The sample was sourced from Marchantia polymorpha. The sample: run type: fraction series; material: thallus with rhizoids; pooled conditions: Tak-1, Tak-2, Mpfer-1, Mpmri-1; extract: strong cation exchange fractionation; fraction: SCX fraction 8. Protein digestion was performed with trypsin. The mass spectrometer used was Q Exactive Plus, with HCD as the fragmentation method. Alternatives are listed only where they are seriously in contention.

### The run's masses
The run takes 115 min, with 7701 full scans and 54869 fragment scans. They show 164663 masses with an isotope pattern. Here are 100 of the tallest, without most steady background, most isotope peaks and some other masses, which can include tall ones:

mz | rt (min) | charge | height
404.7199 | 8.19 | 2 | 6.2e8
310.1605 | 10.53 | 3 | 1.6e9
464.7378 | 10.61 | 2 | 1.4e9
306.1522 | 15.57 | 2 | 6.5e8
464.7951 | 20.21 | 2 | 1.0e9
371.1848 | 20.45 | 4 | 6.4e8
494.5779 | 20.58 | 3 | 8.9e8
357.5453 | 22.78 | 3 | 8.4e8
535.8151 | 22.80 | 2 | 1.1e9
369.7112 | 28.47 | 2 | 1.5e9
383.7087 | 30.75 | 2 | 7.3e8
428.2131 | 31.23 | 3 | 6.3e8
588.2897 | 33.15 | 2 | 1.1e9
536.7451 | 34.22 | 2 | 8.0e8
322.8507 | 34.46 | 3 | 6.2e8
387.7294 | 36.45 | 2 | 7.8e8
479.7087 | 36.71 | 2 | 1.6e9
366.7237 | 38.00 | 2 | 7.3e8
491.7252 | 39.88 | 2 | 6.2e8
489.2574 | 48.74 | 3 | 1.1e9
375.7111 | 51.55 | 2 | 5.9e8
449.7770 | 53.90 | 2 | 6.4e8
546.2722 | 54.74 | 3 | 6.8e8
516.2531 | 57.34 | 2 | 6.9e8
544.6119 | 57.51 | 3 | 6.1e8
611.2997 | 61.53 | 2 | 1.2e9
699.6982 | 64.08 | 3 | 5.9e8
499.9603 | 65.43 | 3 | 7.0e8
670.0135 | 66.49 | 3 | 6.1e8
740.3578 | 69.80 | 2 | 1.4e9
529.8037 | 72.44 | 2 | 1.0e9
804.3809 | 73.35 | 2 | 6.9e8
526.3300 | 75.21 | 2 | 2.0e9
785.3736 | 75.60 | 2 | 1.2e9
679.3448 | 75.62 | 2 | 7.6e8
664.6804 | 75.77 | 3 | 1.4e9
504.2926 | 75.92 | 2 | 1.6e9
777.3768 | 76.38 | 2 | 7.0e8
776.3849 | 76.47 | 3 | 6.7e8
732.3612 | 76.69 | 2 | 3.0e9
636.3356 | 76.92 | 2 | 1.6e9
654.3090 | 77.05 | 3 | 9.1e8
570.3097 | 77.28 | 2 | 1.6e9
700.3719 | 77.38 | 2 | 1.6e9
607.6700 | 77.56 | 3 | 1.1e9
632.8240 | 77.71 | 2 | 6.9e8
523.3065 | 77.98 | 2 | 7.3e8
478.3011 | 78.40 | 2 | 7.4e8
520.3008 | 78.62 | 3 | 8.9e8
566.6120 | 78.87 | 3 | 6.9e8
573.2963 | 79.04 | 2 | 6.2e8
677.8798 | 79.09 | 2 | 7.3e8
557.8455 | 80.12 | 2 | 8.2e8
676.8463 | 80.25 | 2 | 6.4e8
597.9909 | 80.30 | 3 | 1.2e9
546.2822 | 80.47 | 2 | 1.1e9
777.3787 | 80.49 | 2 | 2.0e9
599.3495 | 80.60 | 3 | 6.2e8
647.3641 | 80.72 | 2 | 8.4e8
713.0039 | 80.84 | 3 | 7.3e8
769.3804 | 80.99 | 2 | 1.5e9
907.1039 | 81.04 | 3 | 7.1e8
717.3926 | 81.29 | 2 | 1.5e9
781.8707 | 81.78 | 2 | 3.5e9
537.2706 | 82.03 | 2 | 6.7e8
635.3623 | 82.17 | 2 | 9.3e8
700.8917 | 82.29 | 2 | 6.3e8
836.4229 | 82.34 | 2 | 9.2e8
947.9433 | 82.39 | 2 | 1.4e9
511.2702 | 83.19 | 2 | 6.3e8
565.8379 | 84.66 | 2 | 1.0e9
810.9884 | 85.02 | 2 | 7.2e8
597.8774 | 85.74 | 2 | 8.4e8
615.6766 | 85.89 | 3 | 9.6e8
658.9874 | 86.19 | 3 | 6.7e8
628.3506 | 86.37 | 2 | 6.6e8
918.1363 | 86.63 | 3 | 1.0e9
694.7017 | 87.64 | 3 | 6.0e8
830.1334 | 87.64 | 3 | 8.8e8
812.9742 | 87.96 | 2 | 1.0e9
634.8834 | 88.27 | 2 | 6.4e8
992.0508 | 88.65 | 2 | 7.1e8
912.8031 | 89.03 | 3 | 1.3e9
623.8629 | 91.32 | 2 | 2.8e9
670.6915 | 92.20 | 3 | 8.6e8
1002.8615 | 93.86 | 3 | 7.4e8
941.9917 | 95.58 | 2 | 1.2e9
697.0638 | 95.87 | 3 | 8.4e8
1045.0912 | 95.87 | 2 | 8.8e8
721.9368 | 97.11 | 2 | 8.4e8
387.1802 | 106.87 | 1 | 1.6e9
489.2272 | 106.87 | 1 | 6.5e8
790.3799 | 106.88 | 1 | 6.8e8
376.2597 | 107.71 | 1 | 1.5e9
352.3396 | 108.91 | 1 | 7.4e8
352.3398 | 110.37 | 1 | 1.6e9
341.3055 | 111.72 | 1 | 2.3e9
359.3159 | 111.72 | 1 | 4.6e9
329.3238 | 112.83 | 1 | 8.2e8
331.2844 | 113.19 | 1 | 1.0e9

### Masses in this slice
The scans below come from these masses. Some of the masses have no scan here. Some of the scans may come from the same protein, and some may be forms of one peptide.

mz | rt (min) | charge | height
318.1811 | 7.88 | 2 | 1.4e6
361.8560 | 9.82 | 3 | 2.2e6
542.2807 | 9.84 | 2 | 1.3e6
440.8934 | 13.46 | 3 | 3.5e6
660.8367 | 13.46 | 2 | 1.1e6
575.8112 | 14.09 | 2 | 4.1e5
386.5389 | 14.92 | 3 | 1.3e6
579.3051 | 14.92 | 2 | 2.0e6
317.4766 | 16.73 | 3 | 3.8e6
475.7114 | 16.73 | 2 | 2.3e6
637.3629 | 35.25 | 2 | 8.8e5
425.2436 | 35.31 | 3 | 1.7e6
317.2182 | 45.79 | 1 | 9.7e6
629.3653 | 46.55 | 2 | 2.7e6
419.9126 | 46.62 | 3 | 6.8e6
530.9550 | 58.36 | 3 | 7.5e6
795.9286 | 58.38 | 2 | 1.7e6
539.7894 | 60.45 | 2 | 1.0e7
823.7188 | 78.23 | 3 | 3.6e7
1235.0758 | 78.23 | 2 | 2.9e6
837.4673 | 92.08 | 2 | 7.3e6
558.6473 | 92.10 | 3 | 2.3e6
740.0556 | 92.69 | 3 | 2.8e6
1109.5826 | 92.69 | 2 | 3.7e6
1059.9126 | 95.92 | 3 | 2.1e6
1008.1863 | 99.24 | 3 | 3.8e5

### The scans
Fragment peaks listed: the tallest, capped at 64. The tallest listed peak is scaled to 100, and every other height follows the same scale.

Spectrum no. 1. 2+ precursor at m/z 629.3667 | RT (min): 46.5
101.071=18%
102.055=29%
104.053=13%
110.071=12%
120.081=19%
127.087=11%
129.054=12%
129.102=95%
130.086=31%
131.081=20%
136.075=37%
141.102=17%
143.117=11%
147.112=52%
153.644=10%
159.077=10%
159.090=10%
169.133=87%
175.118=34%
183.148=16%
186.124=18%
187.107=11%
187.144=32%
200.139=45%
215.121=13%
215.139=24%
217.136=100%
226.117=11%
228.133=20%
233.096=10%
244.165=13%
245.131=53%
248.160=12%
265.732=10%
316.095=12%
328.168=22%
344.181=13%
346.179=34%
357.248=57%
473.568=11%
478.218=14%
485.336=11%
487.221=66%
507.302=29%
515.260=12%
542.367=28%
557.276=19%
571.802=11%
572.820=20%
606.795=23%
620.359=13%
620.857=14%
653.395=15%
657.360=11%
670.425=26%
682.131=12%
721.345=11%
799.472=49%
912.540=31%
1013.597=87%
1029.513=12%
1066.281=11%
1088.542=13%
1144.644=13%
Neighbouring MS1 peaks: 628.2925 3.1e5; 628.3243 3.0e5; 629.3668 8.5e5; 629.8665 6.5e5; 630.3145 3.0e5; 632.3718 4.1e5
Assigned peaks: 147.112 is y1, 357.248 is y3, 485.336 is y4, 542.367 is y5, 670.425 is y6, 799.472 is y7, 912.540 is y8, 1013.597 is y9, 507.302 is y9++, 1144.644 is y10, 572.820 is y10++, 245.131 is b2, 346.179 is b3, 129.102 is y1-H2O, 130.086 is y1-NH3, 653.395 is y6-NH3, 328.168 is b3-H2O, 217.136 is a2, 620.359 is precursor-H2O++, 620.857 is precursor-NH3++, 186.124 is internal GK, 187.144 is internal TL-CO, 215.139 is internal TL, 233.096 is internal MT, 344.181 is internal TLE, 101.071 is Imm-Q, 102.055 is Imm-E, 104.053 is Imm-M
Match: LMTLEQGKPLK
Chance of being right: 99%

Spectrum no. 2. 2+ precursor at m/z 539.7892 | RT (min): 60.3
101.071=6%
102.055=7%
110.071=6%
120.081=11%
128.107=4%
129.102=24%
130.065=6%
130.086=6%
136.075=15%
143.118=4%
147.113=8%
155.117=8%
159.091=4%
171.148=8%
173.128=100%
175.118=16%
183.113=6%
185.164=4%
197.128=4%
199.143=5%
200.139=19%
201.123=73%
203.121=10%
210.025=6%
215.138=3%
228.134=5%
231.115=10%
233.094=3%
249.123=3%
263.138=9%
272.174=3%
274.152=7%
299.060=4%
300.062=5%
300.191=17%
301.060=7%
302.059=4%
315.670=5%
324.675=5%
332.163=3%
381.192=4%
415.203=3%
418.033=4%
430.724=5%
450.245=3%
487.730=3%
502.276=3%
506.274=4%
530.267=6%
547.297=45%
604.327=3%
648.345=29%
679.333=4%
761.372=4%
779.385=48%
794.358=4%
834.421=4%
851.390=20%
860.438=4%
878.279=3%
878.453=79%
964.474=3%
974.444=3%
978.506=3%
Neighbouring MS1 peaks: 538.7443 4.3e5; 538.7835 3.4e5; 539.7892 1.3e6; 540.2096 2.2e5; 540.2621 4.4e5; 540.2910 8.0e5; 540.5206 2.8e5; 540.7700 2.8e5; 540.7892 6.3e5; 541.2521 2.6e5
Assigned peaks: 175.118 is y1, 450.245 is y4, 547.297 is y5, 274.152 is y5++, 648.345 is y6, 324.675 is y6++, 779.385 is y7, 878.453 is y8, 201.123 is b2, 300.191 is b3, 530.267 is y5-NH3, 315.670 is y6-H2O++, 761.372 is y7-H2O, 381.192 is y7-H2O++, 860.438 is y8-H2O, 430.724 is y8-H2O++, 183.113 is b2-H2O, 173.128 is a2, 171.148 is internal VV-CO, 199.143 is internal VV, 203.121 is internal VM-CO, 231.115 is internal VM, 233.094 is internal MT, 332.163 is internal VMT, 120.081 is Imm-F
Match: TVVMTPGFAR
Chance of being right: 99%

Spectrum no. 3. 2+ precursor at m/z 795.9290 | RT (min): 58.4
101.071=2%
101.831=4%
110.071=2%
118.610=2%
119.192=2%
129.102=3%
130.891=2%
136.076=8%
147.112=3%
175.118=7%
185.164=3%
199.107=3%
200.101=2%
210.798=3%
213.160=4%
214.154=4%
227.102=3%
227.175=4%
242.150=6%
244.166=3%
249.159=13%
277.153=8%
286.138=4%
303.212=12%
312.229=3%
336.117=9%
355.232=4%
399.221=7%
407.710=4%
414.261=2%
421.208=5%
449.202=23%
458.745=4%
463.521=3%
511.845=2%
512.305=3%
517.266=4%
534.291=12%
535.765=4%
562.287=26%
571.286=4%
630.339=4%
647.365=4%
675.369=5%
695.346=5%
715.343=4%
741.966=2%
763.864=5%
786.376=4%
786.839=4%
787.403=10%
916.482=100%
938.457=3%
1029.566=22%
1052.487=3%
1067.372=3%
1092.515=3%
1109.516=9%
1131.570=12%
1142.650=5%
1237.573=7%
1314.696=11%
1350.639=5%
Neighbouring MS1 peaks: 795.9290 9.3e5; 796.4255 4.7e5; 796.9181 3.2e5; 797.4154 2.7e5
Assigned peaks: 175.118 is y1, 303.212 is y2, 916.482 is y8, 458.745 is y8++, 1029.566 is y9, 1142.650 is y10, 1314.696 is y12, 277.153 is b2, 449.202 is b4, 562.287 is b5, 675.369 is b6, 249.159 is a2, 421.208 is a4, 534.291 is a5, 227.175 is internal II, 286.138 is internal GDI, 336.117 is internal YGD, 399.221 is internal GDII, 101.071 is Imm-Q, 136.076 is Imm-Y
Match: IYGDIIPATTQDKR
Chance of being right: 90%

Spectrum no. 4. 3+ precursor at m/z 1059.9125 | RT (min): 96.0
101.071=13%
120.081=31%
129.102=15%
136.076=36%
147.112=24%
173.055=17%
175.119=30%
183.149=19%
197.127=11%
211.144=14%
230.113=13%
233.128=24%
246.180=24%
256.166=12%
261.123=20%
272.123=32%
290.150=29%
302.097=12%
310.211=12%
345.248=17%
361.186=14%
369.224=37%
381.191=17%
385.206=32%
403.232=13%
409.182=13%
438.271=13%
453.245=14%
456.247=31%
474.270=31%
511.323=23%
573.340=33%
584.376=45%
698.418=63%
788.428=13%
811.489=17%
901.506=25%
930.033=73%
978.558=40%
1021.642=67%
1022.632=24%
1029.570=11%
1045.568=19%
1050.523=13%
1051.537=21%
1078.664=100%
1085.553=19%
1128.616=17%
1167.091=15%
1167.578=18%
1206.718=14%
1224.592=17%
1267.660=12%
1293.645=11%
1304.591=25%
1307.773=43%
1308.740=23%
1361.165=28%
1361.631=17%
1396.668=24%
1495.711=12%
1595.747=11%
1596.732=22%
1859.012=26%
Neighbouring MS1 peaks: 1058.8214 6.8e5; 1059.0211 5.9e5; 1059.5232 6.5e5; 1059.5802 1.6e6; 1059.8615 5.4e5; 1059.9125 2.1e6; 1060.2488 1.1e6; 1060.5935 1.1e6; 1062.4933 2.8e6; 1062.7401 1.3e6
Assigned peaks: 147.112 is y1, 246.180 is y2, 345.248 is y3, 584.376 is y6, 698.418 is y7, 1021.642 is y10, 511.323 is y10++, 1078.664 is y11, 1206.718 is y12, 1307.773 is y13, 290.150 is b3, 403.232 is b4, 474.270 is b5, 573.340 is b6, 788.428 is b8, 901.506 is b9, 1029.570 is b10, 129.102 is y1-H2O, 256.166 is internal ALA, 272.123 is internal VGN[+0.9840], 302.097 is internal DEG, 438.271 is internal PLIN, 101.071 is Imm-Q, 120.081 is Imm-F
Match: AFALAVSQLQVGN[+0.9840]GLDEGVTQGPLINPAAVVK
Chance of being right: 80%
Other possibilities: AFALAVSQLQVGNGLDEGVTQGPLINPAAVVK with an M+1 precursor (10%)
A deamidated peptide is hard to tell from a heavier isotope of the unmodified one.

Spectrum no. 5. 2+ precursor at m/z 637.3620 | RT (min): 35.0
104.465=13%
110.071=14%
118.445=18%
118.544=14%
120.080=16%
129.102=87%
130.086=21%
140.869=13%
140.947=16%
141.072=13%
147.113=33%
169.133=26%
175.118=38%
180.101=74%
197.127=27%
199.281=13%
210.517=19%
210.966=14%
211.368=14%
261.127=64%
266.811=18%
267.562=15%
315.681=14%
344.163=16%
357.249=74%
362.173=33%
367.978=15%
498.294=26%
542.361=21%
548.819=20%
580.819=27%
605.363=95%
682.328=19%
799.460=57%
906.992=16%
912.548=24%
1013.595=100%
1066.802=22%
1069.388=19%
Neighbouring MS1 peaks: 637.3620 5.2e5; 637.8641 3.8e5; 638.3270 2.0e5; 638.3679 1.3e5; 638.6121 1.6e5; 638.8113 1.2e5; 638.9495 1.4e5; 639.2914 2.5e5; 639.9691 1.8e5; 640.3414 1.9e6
Against scan 1, the neutral mass is about 15.99 Da heavier. The peaks in common include that scan's y1, y3, y5, y7, y8 and y9. Shifted by that mass, divided by the ion's charge: that scan's b2 to 261.127, b3 to 362.173, y10++ to 580.819.
Assigned peaks: 147.113 is y1, 357.249 is y3, 542.361 is y5, 799.460 is y7, 912.548 is y8, 1013.595 is y9, 580.819 is y10++, 261.127 is b2, 362.173 is b3, 129.102 is y1-H2O, 130.086 is y1-NH3, 498.294 is y9-H2O++, 548.819 is y10-CH4SO++, 197.127 is b2-CH4SO, 344.163 is b3-H2O, 605.363 is precursor-CH4SO++
Match: LM[+15.9949]TLEQGKPLK
Chance of being right: 99%

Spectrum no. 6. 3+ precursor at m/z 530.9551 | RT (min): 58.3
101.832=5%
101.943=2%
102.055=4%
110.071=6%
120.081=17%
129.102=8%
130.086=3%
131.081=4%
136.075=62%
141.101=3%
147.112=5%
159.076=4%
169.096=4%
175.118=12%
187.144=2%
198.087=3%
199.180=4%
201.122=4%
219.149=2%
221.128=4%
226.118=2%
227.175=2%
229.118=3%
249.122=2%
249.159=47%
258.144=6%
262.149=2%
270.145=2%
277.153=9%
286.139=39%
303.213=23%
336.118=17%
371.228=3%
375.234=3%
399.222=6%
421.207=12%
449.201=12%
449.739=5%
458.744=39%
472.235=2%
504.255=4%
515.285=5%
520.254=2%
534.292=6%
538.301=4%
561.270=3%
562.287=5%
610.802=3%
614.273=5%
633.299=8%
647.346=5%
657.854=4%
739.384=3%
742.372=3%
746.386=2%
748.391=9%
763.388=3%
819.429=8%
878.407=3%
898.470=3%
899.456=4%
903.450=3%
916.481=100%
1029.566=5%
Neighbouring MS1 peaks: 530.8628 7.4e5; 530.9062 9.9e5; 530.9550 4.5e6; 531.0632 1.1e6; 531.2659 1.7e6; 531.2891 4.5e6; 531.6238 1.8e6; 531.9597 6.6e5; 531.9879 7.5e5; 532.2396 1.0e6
The same neutral mass as scan 3, at another charge and at about the same time. Shared peaks include that scan's b2, b4, b5, y1, y2, y8, y8++ and y9.
Assigned peaks: 175.118 is y1, 303.213 is y2, 647.346 is y5, 748.391 is y6, 819.429 is y7, 916.481 is y8, 458.744 is y8++, 1029.566 is y9, 515.285 is y9++, 657.854 is y12++, 739.384 is y13++, 277.153 is b2, 449.201 is b4, 562.287 is b5, 898.470 is y8-H2O, 899.456 is y8-NH3, 449.739 is y8-H2O++, 249.159 is a2, 421.207 is a4, 534.292 is a5, 141.101 is internal PA-CO, 169.096 is internal PA, 199.180 is internal II-CO, 201.122 is internal DI-CO, 227.175 is internal II, 229.118 is internal DI, 270.145 is internal PAT, 286.139 is internal GDI, 336.118 is internal YGD, 399.222 is internal GDII, 614.273 is internal PATTQD, 136.075 is Imm-Y
Match: IYGDIIPATTQDKR
Chance of being right: 99%

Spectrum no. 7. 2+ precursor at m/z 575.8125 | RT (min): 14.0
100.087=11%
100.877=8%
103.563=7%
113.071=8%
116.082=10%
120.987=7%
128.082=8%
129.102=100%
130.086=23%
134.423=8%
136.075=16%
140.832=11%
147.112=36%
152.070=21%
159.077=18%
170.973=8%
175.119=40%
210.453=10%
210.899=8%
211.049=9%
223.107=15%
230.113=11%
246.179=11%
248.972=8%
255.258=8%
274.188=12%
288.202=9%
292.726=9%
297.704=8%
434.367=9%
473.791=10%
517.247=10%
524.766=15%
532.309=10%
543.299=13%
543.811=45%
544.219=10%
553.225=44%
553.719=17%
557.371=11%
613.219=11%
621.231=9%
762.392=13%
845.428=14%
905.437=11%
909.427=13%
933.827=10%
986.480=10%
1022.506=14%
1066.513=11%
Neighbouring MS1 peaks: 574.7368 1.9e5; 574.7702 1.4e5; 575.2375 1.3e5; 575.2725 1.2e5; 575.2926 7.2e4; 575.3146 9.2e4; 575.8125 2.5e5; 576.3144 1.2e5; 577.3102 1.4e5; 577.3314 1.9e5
Assigned peaks: 147.112 is y1, 246.179 is y2, 762.392 is y8, 909.427 is y9, 1022.506 is y10, 905.437 is b9, 129.102 is y1-H2O, 130.086 is y1-NH3, 845.428 is y9-CH4SO, 986.480 is b10-H2O, 543.811 is precursor-CH4SO++
Match: KLM[+15.9949]EGSAATVK
Chance of being right: 80%

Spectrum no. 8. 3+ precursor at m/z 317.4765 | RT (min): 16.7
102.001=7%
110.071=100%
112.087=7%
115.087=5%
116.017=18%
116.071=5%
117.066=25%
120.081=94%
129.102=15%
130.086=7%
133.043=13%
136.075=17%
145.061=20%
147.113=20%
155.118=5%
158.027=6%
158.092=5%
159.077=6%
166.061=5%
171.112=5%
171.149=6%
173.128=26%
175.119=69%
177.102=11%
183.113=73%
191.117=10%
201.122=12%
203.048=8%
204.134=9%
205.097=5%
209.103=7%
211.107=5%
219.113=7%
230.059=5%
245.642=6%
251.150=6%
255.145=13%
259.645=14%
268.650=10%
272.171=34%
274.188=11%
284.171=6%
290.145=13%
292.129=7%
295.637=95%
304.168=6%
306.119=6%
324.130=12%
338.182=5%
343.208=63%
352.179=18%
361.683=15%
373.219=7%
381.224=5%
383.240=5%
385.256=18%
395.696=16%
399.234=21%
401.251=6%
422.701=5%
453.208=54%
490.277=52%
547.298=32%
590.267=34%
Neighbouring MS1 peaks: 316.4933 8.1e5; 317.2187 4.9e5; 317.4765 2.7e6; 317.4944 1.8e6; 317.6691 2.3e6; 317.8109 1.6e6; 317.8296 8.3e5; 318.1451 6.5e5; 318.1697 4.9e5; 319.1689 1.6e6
Assigned peaks: 175.119 is y1, 290.145 is y2, 453.208 is y3, 590.267 is y4, 295.637 is y4++, 352.179 is y5++, 395.696 is y6++, 158.092 is y1-NH3, 230.059 is b2-H2O, 133.043 is a1, 338.182 is internal SIH, 110.071 is Imm-H, 112.087 is Imm-R-NH3, 136.075 is Imm-Y
Match: C[+57.0215]SIHYDR
Chance of being right: 99%

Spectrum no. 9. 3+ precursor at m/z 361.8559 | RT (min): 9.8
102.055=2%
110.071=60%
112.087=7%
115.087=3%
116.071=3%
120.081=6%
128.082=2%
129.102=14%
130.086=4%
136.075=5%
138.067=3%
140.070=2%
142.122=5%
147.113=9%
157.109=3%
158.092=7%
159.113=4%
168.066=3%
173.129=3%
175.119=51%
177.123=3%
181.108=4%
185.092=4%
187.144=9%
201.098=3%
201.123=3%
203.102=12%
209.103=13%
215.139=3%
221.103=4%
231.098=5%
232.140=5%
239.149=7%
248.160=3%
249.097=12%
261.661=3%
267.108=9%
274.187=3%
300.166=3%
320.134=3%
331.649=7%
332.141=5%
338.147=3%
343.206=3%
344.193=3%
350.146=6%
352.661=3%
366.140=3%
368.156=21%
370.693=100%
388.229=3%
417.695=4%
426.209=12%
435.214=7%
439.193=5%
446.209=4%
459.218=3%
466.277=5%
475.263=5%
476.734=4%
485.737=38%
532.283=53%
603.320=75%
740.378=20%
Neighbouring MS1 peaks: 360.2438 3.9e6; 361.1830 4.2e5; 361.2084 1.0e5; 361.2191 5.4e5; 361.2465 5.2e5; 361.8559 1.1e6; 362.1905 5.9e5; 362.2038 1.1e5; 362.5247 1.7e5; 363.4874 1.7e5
Assigned peaks: 175.119 is y1, 274.187 is y2, 388.229 is y3, 475.263 is y4, 532.283 is y5, 603.320 is y6, 740.378 is y7, 370.693 is y7++, 435.214 is y8++, 485.737 is y9++, 215.139 is b2, 157.109 is y1-H2O, 158.092 is y1-NH3, 426.209 is y8-H2O++, 476.734 is y9-H2O++, 187.144 is a2, 181.108 is internal HA-CO, 203.102 is internal TE-CO, 209.103 is internal HA, 231.098 is internal TE, 249.097 is internal EH-H2O, 267.108 is internal EH, 320.134 is internal EHA-H2O, 338.147 is internal EHA, 350.146 is internal TEH-H2O, 368.156 is internal TEH, 439.193 is internal TEHA, 102.055 is Imm-E, 110.071 is Imm-H, 112.087 is Imm-R-NH3
Match: ITEHAGSNVR
Chance of being right: 99%

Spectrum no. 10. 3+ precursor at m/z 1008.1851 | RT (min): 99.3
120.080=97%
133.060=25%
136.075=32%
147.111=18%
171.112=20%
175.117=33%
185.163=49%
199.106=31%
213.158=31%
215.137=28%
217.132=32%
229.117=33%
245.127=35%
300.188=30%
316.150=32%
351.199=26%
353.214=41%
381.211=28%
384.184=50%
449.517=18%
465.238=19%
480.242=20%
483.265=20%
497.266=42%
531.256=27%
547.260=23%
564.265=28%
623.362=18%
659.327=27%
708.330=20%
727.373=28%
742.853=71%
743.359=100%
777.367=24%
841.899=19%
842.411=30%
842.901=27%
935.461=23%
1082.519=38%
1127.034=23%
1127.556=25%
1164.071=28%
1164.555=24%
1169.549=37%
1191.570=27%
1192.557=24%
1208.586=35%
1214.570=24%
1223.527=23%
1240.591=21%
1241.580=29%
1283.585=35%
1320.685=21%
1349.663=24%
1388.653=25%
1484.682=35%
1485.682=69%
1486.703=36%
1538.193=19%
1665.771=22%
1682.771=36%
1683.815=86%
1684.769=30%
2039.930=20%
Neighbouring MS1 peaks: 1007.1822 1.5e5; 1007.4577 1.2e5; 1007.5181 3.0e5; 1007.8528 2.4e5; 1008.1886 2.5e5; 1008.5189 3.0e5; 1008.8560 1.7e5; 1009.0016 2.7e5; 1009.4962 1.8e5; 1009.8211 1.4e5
Assigned peaks: nothing assigned
Match: no reliable match

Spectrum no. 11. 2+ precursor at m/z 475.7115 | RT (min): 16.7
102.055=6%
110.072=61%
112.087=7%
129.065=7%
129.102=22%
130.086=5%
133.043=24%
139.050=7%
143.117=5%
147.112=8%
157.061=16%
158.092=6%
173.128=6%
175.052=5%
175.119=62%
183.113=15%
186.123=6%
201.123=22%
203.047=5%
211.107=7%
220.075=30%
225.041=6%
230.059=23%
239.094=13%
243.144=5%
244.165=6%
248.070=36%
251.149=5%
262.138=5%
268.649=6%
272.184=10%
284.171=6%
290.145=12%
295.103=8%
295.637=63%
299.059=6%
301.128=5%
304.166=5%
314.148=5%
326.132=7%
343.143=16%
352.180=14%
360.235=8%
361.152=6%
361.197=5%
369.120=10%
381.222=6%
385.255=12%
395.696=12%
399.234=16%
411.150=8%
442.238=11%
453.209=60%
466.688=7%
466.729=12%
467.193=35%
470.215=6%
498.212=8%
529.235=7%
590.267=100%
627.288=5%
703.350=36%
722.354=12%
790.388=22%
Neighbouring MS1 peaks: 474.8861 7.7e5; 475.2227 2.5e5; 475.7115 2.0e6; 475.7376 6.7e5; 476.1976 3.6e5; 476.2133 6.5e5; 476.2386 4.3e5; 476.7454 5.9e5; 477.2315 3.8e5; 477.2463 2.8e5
The same neutral mass as scan 8, in a different charge state and at about the same time. Shared peaks include scan 8's y1, y2, y3, y4, y4++, y5++ and y6++.
Assigned peaks: 175.119 is y1, 290.145 is y2, 453.209 is y3, 590.267 is y4, 295.637 is y4++, 703.350 is y5, 352.180 is y5++, 790.388 is y6, 395.696 is y6++, 248.070 is b2, 361.152 is b3, 498.212 is b4, 158.092 is y1-NH3, 230.059 is b2-H2O, 343.143 is b3-H2O, 133.043 is a1, 220.075 is a2, 470.215 is a4, 467.193 is precursor-NH3++, 173.128 is internal SI-CO, 183.113 is internal SI-H2O, 201.123 is internal SI, 251.149 is internal IH, 301.128 is internal HY, 110.072 is Imm-H, 112.087 is Imm-R-NH3
Match: C[+57.0215]SIHYDR
Chance of being right: 99%

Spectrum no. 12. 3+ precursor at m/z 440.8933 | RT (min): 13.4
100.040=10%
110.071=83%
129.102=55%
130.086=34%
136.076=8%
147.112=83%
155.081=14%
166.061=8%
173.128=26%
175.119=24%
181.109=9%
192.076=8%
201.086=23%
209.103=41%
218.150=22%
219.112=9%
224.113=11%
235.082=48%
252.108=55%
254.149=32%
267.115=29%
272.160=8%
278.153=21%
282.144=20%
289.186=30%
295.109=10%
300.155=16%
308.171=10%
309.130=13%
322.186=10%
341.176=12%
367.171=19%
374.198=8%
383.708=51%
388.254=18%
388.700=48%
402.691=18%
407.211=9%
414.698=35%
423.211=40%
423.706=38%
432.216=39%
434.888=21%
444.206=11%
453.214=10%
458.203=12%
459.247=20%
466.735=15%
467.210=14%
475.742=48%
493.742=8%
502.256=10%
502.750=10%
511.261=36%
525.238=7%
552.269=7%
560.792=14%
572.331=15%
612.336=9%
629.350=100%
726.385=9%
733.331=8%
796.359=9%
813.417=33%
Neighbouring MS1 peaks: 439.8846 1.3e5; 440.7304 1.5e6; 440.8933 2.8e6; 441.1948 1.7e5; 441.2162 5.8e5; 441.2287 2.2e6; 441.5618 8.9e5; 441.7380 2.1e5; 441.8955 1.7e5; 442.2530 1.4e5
Assigned peaks: 147.112 is y1, 218.150 is y2, 289.186 is y3, 388.254 is y4, 612.336 is y6, 726.385 is y7, 813.417 is y8, 407.211 is y8++, 475.742 is y9++, 511.261 is y10++, 341.176 is y10+++, 560.792 is y11++, 374.198 is y11+++, 100.040 is b1, 201.086 is b2, 300.155 is b3, 796.359 is b8, 467.210 is b9++, 552.269 is b11++, 129.102 is y1-H2O, 130.086 is y1-NH3, 466.735 is y9-H2O++, 502.256 is y10-H2O++, 502.750 is y10-NH3++, 282.144 is b3-H2O, 458.203 is b9-H2O++, 272.160 is a3, 434.888 is precursor-H2O+++, 308.171 is internal VAH, 110.071 is Imm-H
Match: [+42.0106]-GTVAHSNSHVAAK
Chance of being right: 99%
Likely co-fragmented peptide: NHGIHFR/2 at m/z 440.73, with 175.119 is y1, 252.108 is b2, 309.130 is b3, 322.186 is y2, 459.247 is y3, 572.331 is y4, 629.350 is y5

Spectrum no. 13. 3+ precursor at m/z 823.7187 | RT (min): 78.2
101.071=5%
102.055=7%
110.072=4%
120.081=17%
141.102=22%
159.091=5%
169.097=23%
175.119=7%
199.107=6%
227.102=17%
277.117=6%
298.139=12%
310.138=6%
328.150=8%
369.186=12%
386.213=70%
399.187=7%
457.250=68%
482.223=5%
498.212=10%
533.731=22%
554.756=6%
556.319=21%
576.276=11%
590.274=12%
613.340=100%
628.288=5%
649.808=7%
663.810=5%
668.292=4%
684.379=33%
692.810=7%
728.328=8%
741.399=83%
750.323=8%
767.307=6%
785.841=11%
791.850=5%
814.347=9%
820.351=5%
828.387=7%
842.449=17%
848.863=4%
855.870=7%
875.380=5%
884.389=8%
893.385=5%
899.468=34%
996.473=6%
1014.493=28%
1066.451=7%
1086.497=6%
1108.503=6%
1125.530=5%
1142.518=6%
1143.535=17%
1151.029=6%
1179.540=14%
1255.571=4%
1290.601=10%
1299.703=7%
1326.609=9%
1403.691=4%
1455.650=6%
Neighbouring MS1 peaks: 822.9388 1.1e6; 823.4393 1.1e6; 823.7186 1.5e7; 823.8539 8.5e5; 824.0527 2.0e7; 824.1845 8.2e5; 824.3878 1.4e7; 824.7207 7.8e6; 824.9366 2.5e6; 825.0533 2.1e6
Assigned peaks: 175.119 is y1, 386.213 is y4, 457.250 is y5, 556.319 is y6, 613.340 is y7, 684.379 is y8, 741.399 is y9, 842.449 is y10, 899.468 is y11, 1014.493 is y12, 1143.535 is y13, 1290.601 is y14, 1403.691 is y15, 828.387 is y17++, 1086.497 is y21++, 1151.029 is y22++, 169.097 is b2, 298.139 is b3, 399.187 is b4, 1066.451 is b9, 533.731 is b9++, 1179.540 is b10, 590.274 is b10++, 1326.609 is b11, 663.810 is b11++, 1455.650 is b12, 728.328 is b12++, 785.841 is b13++, 814.347 is b14++, 893.385 is b16++, 369.186 is y4-NH3, 996.473 is y12-H2O, 1125.530 is y13-H2O, 1142.518 is y22-NH3++, 482.223 is b5-H2O, 855.870 is b15-H2O++, 884.389 is b16-H2O++, 141.102 is a2, 199.107 is internal PE-CO, 227.102 is internal PE, 277.117 is internal FE, 310.138 is internal PET-H2O, 328.150 is internal PET, 101.071 is Imm-Q, 102.055 is Imm-E, 110.072 is Imm-H, 120.081 is Imm-F, 159.091 is Imm-W
Match: APETTWQHDLFEDGTGAGVAPGGR
Chance of being right: 99%

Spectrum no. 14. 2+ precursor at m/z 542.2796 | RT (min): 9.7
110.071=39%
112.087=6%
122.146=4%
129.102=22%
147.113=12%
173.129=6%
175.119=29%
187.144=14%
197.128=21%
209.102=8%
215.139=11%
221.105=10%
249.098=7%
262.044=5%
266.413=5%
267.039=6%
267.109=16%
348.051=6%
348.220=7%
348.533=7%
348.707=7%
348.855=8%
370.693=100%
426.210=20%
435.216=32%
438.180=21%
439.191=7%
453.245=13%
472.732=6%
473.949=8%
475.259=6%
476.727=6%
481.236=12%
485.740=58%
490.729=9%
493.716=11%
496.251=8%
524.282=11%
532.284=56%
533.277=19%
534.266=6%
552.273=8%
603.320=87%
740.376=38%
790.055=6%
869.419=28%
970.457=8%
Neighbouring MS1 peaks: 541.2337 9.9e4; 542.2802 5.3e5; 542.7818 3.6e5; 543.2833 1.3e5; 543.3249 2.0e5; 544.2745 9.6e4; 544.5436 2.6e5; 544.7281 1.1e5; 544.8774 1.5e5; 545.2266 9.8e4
Same neutral mass as scan 9, in a different charge state and at about the same time. The peaks in common include scan 9's y1, y4, y5, y6, y7, y7++, y8++ and y9++.
Assigned peaks: 175.119 is y1, 475.259 is y4, 532.284 is y5, 603.320 is y6, 740.376 is y7, 370.693 is y7++, 869.419 is y8, 435.216 is y8++, 970.457 is y9, 485.740 is y9++, 215.139 is b2, 481.236 is b4, 552.273 is b5, 426.210 is y8-H2O++, 476.727 is y9-H2O++, 197.128 is b2-H2O, 534.266 is b5-H2O, 187.144 is a2, 453.245 is a4, 524.282 is a5, 533.277 is precursor-H2O++, 209.102 is internal HA, 249.098 is internal EH-H2O, 267.109 is internal EH, 439.191 is internal TEHA, 110.071 is Imm-H, 112.087 is Imm-R-NH3
Match: ITEHAGSNVR
Chance of being right: 99%

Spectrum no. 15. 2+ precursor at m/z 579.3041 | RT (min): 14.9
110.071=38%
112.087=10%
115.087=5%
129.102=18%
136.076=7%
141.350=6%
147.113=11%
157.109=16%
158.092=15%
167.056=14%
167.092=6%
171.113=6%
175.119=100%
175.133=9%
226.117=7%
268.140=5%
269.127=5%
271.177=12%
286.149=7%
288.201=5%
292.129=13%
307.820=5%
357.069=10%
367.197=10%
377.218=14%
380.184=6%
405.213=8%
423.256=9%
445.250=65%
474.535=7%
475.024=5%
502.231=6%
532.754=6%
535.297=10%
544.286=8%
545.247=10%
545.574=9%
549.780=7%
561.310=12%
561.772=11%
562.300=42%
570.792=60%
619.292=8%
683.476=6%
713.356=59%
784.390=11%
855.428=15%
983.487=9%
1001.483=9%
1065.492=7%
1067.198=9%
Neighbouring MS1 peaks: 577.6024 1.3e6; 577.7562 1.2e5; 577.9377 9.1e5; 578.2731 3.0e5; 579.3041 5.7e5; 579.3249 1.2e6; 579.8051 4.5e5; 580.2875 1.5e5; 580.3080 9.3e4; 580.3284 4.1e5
Assigned peaks: 175.119 is y1, 445.250 is y4, 713.356 is b6, 784.390 is b7, 855.428 is b8, 983.487 is b9, 157.109 is y1-H2O, 158.092 is y1-NH3, 286.149 is y2-NH3, 268.140 is b2-NH3, 570.792 is precursor-NH3++, 112.087 is Imm-R-NH3
Match: RQEAIDAAQR
Chance of being right: 90%

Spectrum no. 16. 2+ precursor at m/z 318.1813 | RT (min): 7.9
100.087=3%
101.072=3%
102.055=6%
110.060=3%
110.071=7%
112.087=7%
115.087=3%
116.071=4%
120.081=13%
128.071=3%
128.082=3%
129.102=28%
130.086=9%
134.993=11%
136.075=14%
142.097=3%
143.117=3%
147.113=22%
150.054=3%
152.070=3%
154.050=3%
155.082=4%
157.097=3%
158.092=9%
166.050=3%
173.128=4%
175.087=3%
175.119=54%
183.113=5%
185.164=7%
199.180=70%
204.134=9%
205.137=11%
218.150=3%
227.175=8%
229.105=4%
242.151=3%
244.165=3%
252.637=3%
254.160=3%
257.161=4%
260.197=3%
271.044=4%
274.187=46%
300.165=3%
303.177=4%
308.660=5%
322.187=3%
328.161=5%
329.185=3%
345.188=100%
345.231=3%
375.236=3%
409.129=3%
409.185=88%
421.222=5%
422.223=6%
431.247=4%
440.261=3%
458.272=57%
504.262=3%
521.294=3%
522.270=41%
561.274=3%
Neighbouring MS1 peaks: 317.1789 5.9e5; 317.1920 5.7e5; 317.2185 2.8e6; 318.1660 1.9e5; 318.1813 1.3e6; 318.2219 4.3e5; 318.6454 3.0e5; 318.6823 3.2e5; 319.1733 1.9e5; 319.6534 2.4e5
Assigned peaks: nothing assigned
Match: none found

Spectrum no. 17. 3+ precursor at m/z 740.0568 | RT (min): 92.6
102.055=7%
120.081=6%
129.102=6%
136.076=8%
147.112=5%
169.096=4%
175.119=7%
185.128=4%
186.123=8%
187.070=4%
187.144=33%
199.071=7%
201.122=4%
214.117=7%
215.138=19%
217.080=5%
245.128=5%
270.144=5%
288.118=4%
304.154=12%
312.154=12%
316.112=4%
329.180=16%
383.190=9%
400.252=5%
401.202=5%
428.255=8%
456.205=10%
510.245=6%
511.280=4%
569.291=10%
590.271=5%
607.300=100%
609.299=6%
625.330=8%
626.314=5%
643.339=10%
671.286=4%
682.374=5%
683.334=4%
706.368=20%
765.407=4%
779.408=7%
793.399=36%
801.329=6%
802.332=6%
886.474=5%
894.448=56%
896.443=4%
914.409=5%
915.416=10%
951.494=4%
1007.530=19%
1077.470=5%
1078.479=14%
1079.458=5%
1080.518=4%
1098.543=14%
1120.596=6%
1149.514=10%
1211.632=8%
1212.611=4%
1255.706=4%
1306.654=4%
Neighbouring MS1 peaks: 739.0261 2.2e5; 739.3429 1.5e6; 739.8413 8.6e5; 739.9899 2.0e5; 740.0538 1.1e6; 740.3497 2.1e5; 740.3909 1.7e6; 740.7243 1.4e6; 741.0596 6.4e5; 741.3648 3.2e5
Assigned peaks: 175.119 is y1, 510.245 is y4, 607.300 is y5, 304.154 is y5++, 706.368 is y6, 793.399 is y7, 894.448 is y8, 1007.530 is y9, 625.330 is y11++, 215.138 is b2, 329.180 is b3, 643.339 is b6, 1098.543 is b11, 1211.632 is b12, 590.271 is y5-NH3, 779.408 is y15-H2O++, 312.154 is b3-NH3, 511.280 is b5-H2O, 626.314 is b6-NH3, 951.494 is b10-H2O, 1080.518 is b11-H2O, 187.144 is a2, 169.096 is internal PA, 186.123 is internal NV-CO, 187.070 is internal GE, 201.122 is internal VT, 214.117 is internal NV, 245.128 is internal PF, 270.144 is internal PAT, 288.118 is internal TGE, 401.202 is internal TGEL, 456.205 is internal PATGE, 569.291 is internal PATGEL, 102.055 is Imm-E, 120.081 is Imm-F
Match: TLNVTNPATGELLTSVPFMGR
Chance of being right: 99%

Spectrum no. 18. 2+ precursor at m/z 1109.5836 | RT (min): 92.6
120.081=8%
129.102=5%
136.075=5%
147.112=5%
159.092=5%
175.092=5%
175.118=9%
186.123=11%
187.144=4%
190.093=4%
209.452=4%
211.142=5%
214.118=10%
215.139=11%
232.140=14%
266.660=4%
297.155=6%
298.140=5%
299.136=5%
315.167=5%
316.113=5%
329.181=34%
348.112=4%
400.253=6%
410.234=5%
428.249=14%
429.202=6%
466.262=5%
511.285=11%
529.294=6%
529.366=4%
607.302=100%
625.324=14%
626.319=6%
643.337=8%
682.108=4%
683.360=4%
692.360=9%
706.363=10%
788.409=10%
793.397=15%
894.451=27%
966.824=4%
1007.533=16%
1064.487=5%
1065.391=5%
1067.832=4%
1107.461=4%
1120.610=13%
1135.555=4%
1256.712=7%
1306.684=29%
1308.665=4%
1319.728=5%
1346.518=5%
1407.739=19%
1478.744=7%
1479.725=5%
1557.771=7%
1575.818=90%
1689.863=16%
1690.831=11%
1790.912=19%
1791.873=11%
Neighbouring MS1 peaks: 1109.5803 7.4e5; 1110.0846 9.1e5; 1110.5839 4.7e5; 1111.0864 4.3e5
Same neutral mass as scan 17, in a different charge state and at about the same time. The peaks in common include that scan's b6, y1, y5, y6, y7, y8, y9 and y11++.
Assigned peaks: 175.118 is y1, 232.140 is y2, 607.302 is y5, 706.363 is y6, 793.397 is y7, 894.451 is y8, 1007.533 is y9, 1120.610 is y10, 625.324 is y11++, 1306.684 is y12, 1407.739 is y13, 1478.744 is y14, 1575.818 is y15, 788.409 is y15++, 1689.863 is y16, 1790.912 is y17, 215.139 is b2, 329.181 is b3, 428.249 is b4, 529.294 is b5, 643.337 is b6, 410.234 is b4-H2O, 511.285 is b5-H2O, 626.319 is b6-NH3, 187.144 is a2, 400.253 is a4, 186.123 is internal NV-CO, 214.118 is internal NV, 297.155 is internal NVT-H2O, 315.167 is internal NVT, 120.081 is Imm-F
Match: TLNVTNPATGELLTSVPFMGR
Chance of being right: 99%

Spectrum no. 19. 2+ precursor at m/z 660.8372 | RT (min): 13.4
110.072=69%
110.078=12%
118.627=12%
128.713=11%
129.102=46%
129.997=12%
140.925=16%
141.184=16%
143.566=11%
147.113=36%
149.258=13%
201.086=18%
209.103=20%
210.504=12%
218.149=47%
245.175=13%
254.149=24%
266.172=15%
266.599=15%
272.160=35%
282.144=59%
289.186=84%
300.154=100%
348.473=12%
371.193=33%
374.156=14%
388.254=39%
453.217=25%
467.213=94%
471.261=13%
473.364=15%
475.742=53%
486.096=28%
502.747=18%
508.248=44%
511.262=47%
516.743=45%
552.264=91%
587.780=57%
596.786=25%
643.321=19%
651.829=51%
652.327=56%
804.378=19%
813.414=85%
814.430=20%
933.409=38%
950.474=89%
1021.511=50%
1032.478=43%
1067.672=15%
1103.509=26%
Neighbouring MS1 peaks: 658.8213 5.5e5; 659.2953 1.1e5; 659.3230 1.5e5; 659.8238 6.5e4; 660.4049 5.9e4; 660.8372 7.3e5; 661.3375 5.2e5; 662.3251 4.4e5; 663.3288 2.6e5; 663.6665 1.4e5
Same neutral mass as scan 12, in a different charge state and at about the same time. Shared peaks include that scan's b11++, y1, y2, y3, y4, y8, y9++ and y10++.
Assigned peaks: 147.113 is y1, 218.149 is y2, 289.186 is y3, 388.254 is y4, 813.414 is y8, 950.474 is y9, 475.742 is y9++, 1021.511 is y10, 511.262 is y10++, 201.086 is b2, 300.154 is b3, 371.193 is b4, 508.248 is b5, 933.409 is b9, 467.213 is b9++, 1032.478 is b10, 516.743 is b10++, 1103.509 is b11, 552.264 is b11++, 587.780 is b12++, 129.102 is y1-H2O, 502.747 is y10-NH3++, 282.144 is b3-H2O, 272.160 is a3, 651.829 is precursor-H2O++, 652.327 is precursor-NH3++, 209.103 is internal AH, 110.072 is Imm-H
Match: [+42.0106]-GTVAHSNSHVAAK
Chance of being right: 99%

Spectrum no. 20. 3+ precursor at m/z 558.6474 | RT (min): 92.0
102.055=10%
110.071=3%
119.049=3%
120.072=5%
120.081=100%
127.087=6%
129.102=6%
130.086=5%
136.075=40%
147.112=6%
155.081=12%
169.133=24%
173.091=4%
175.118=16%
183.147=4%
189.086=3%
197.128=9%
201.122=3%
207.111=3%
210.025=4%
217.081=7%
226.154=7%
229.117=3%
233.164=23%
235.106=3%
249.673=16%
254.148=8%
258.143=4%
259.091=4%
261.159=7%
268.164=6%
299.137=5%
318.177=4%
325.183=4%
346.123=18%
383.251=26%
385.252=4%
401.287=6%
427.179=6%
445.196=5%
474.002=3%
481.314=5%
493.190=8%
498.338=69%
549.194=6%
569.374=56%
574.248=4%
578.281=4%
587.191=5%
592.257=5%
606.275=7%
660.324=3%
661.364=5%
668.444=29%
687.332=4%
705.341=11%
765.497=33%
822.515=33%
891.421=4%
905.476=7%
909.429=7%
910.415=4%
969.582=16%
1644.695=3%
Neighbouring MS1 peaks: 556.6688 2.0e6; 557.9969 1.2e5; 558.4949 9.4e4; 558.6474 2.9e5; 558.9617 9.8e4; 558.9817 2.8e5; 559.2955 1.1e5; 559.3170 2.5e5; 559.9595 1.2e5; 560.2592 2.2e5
Assigned peaks: 175.118 is y1, 401.287 is y3, 498.338 is y4, 249.673 is y4++, 569.374 is y5, 668.444 is y6, 765.497 is y7, 383.251 is y7++, 822.515 is y8, 969.582 is y9, 261.159 is b2, 606.275 is b5, 705.341 is b6, 909.429 is b8, 481.314 is y4-NH3, 687.332 is b6-H2O, 891.421 is b8-H2O, 233.164 is a2, 578.281 is a5, 127.087 is internal GP-CO, 155.081 is internal GP, 169.133 is internal PV-CO, 189.086 is internal SE-CO, 197.128 is internal PV, 201.122 is internal EV-CO, 207.111 is internal FS-CO, 217.081 is internal SE, 229.117 is internal EV, 235.106 is internal FS, 254.148 is internal GPV, 259.091 is internal EE, 268.164 is internal PVA, 325.183 is internal GPVA, 346.123 is internal SEE, 493.190 is internal FSEE, 102.055 is Imm-E, 120.081 is Imm-F
Match: IFSEEVFGPVAPLIR
Chance of being right: 99%

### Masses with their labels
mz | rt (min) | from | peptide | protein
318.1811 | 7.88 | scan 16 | no label | -
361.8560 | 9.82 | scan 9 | ITEHAGSNVR | C2H2-type domain-containing protein (A0A176VLC6)
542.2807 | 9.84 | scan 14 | ITEHAGSNVR | C2H2-type domain-containing protein (A0A176VLC6)
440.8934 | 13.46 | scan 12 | [+42.0106]-GTVAHSNSHVAAK | Succinate-semialdehyde dehydrogenase (A0AAF6BUK0)
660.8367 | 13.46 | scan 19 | [+42.0106]-GTVAHSNSHVAAK | Succinate-semialdehyde dehydrogenase (A0AAF6BUK0)
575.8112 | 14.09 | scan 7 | KLM[+15.9949]EGSAATVK (uncertain) | Succinate-semialdehyde dehydrogenase (A0AAF6BUK0), if the peptide is right
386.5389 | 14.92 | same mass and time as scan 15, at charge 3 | RQEAIDAAQR | C2H2-type domain-containing protein (A0A176VLC6)
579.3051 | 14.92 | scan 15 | RQEAIDAAQR | C2H2-type domain-containing protein (A0A176VLC6)
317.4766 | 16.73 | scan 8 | C[+57.0215]SIHYDR | RRM domain-containing protein (A0A2R6XGL5)
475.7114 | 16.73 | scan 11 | C[+57.0215]SIHYDR | RRM domain-containing protein (A0A2R6XGL5)
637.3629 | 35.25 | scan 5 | LM[+15.9949]TLEQGKPLK | Succinate-semialdehyde dehydrogenase (A0AAF6BUK0)
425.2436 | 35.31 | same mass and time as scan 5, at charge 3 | LM[+15.9949]TLEQGKPLK | Succinate-semialdehyde dehydrogenase (A0AAF6BUK0)
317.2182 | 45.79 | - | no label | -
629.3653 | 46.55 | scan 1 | LMTLEQGKPLK | Succinate-semialdehyde dehydrogenase (A0AAF6BUK0)
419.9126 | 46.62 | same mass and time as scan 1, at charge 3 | LMTLEQGKPLK | Succinate-semialdehyde dehydrogenase (A0AAF6BUK0)
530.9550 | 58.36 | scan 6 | IYGDIIPATTQDKR | Succinate-semialdehyde dehydrogenase (A0AAF6BUK0)
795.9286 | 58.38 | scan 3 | IYGDIIPATTQDKR | Succinate-semialdehyde dehydrogenase (A0AAF6BUK0)
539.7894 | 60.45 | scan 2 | TVVMTPGFAR | RRM domain-containing protein (A0A2R6XGL5)
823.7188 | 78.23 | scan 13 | APETTWQHDLFEDGTGAGVAPGGR | RRM domain-containing protein (A0A2R6XGL5)
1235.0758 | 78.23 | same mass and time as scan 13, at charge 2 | APETTWQHDLFEDGTGAGVAPGGR | RRM domain-containing protein (A0A2R6XGL5)
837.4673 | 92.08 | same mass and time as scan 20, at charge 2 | IFSEEVFGPVAPLIR | Succinate-semialdehyde dehydrogenase (A0AAF6BUK0)
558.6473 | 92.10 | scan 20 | IFSEEVFGPVAPLIR | Succinate-semialdehyde dehydrogenase (A0AAF6BUK0)
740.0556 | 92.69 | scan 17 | TLNVTNPATGELLTSVPFMGR | Succinate-semialdehyde dehydrogenase (A0AAF6BUK0)
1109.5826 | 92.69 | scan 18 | TLNVTNPATGELLTSVPFMGR | Succinate-semialdehyde dehydrogenase (A0AAF6BUK0)
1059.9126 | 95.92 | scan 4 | AFALAVSQLQVGN[+0.9840]GLDEGVTQGPLINPAAVVK (uncertain) | Succinate-semialdehyde dehydrogenase (A0AAF6BUK0)
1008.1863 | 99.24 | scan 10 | no label | -

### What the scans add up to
- Scans 1, 3, 4, 5, 6, 12, 17, 18, 19 and 20: 6 peptides of Succinate-semialdehyde dehydrogenase (Mp_6g21500, A0AAF6BUK0). These scans cover residues 31-43, 69-89, 135-145, 168-181, 350-381 and 424-438 of its 528 residues. Scan 7 may belong here too.
- Scans 2, 8, 11 and 13: 3 peptides of RRM domain-containing protein (MARPO_0015s0045, A0A2R6XGL5). These scans cover residues 76-99, 136-142 and 209-218 of its 295 residues.
- Scans 9, 14 and 15: 2 peptides of C2H2-type domain-containing protein (AXG93_891s1150, A0A176VLC6). These scans cover residues 40-49 and 612-621 of its 717 residues.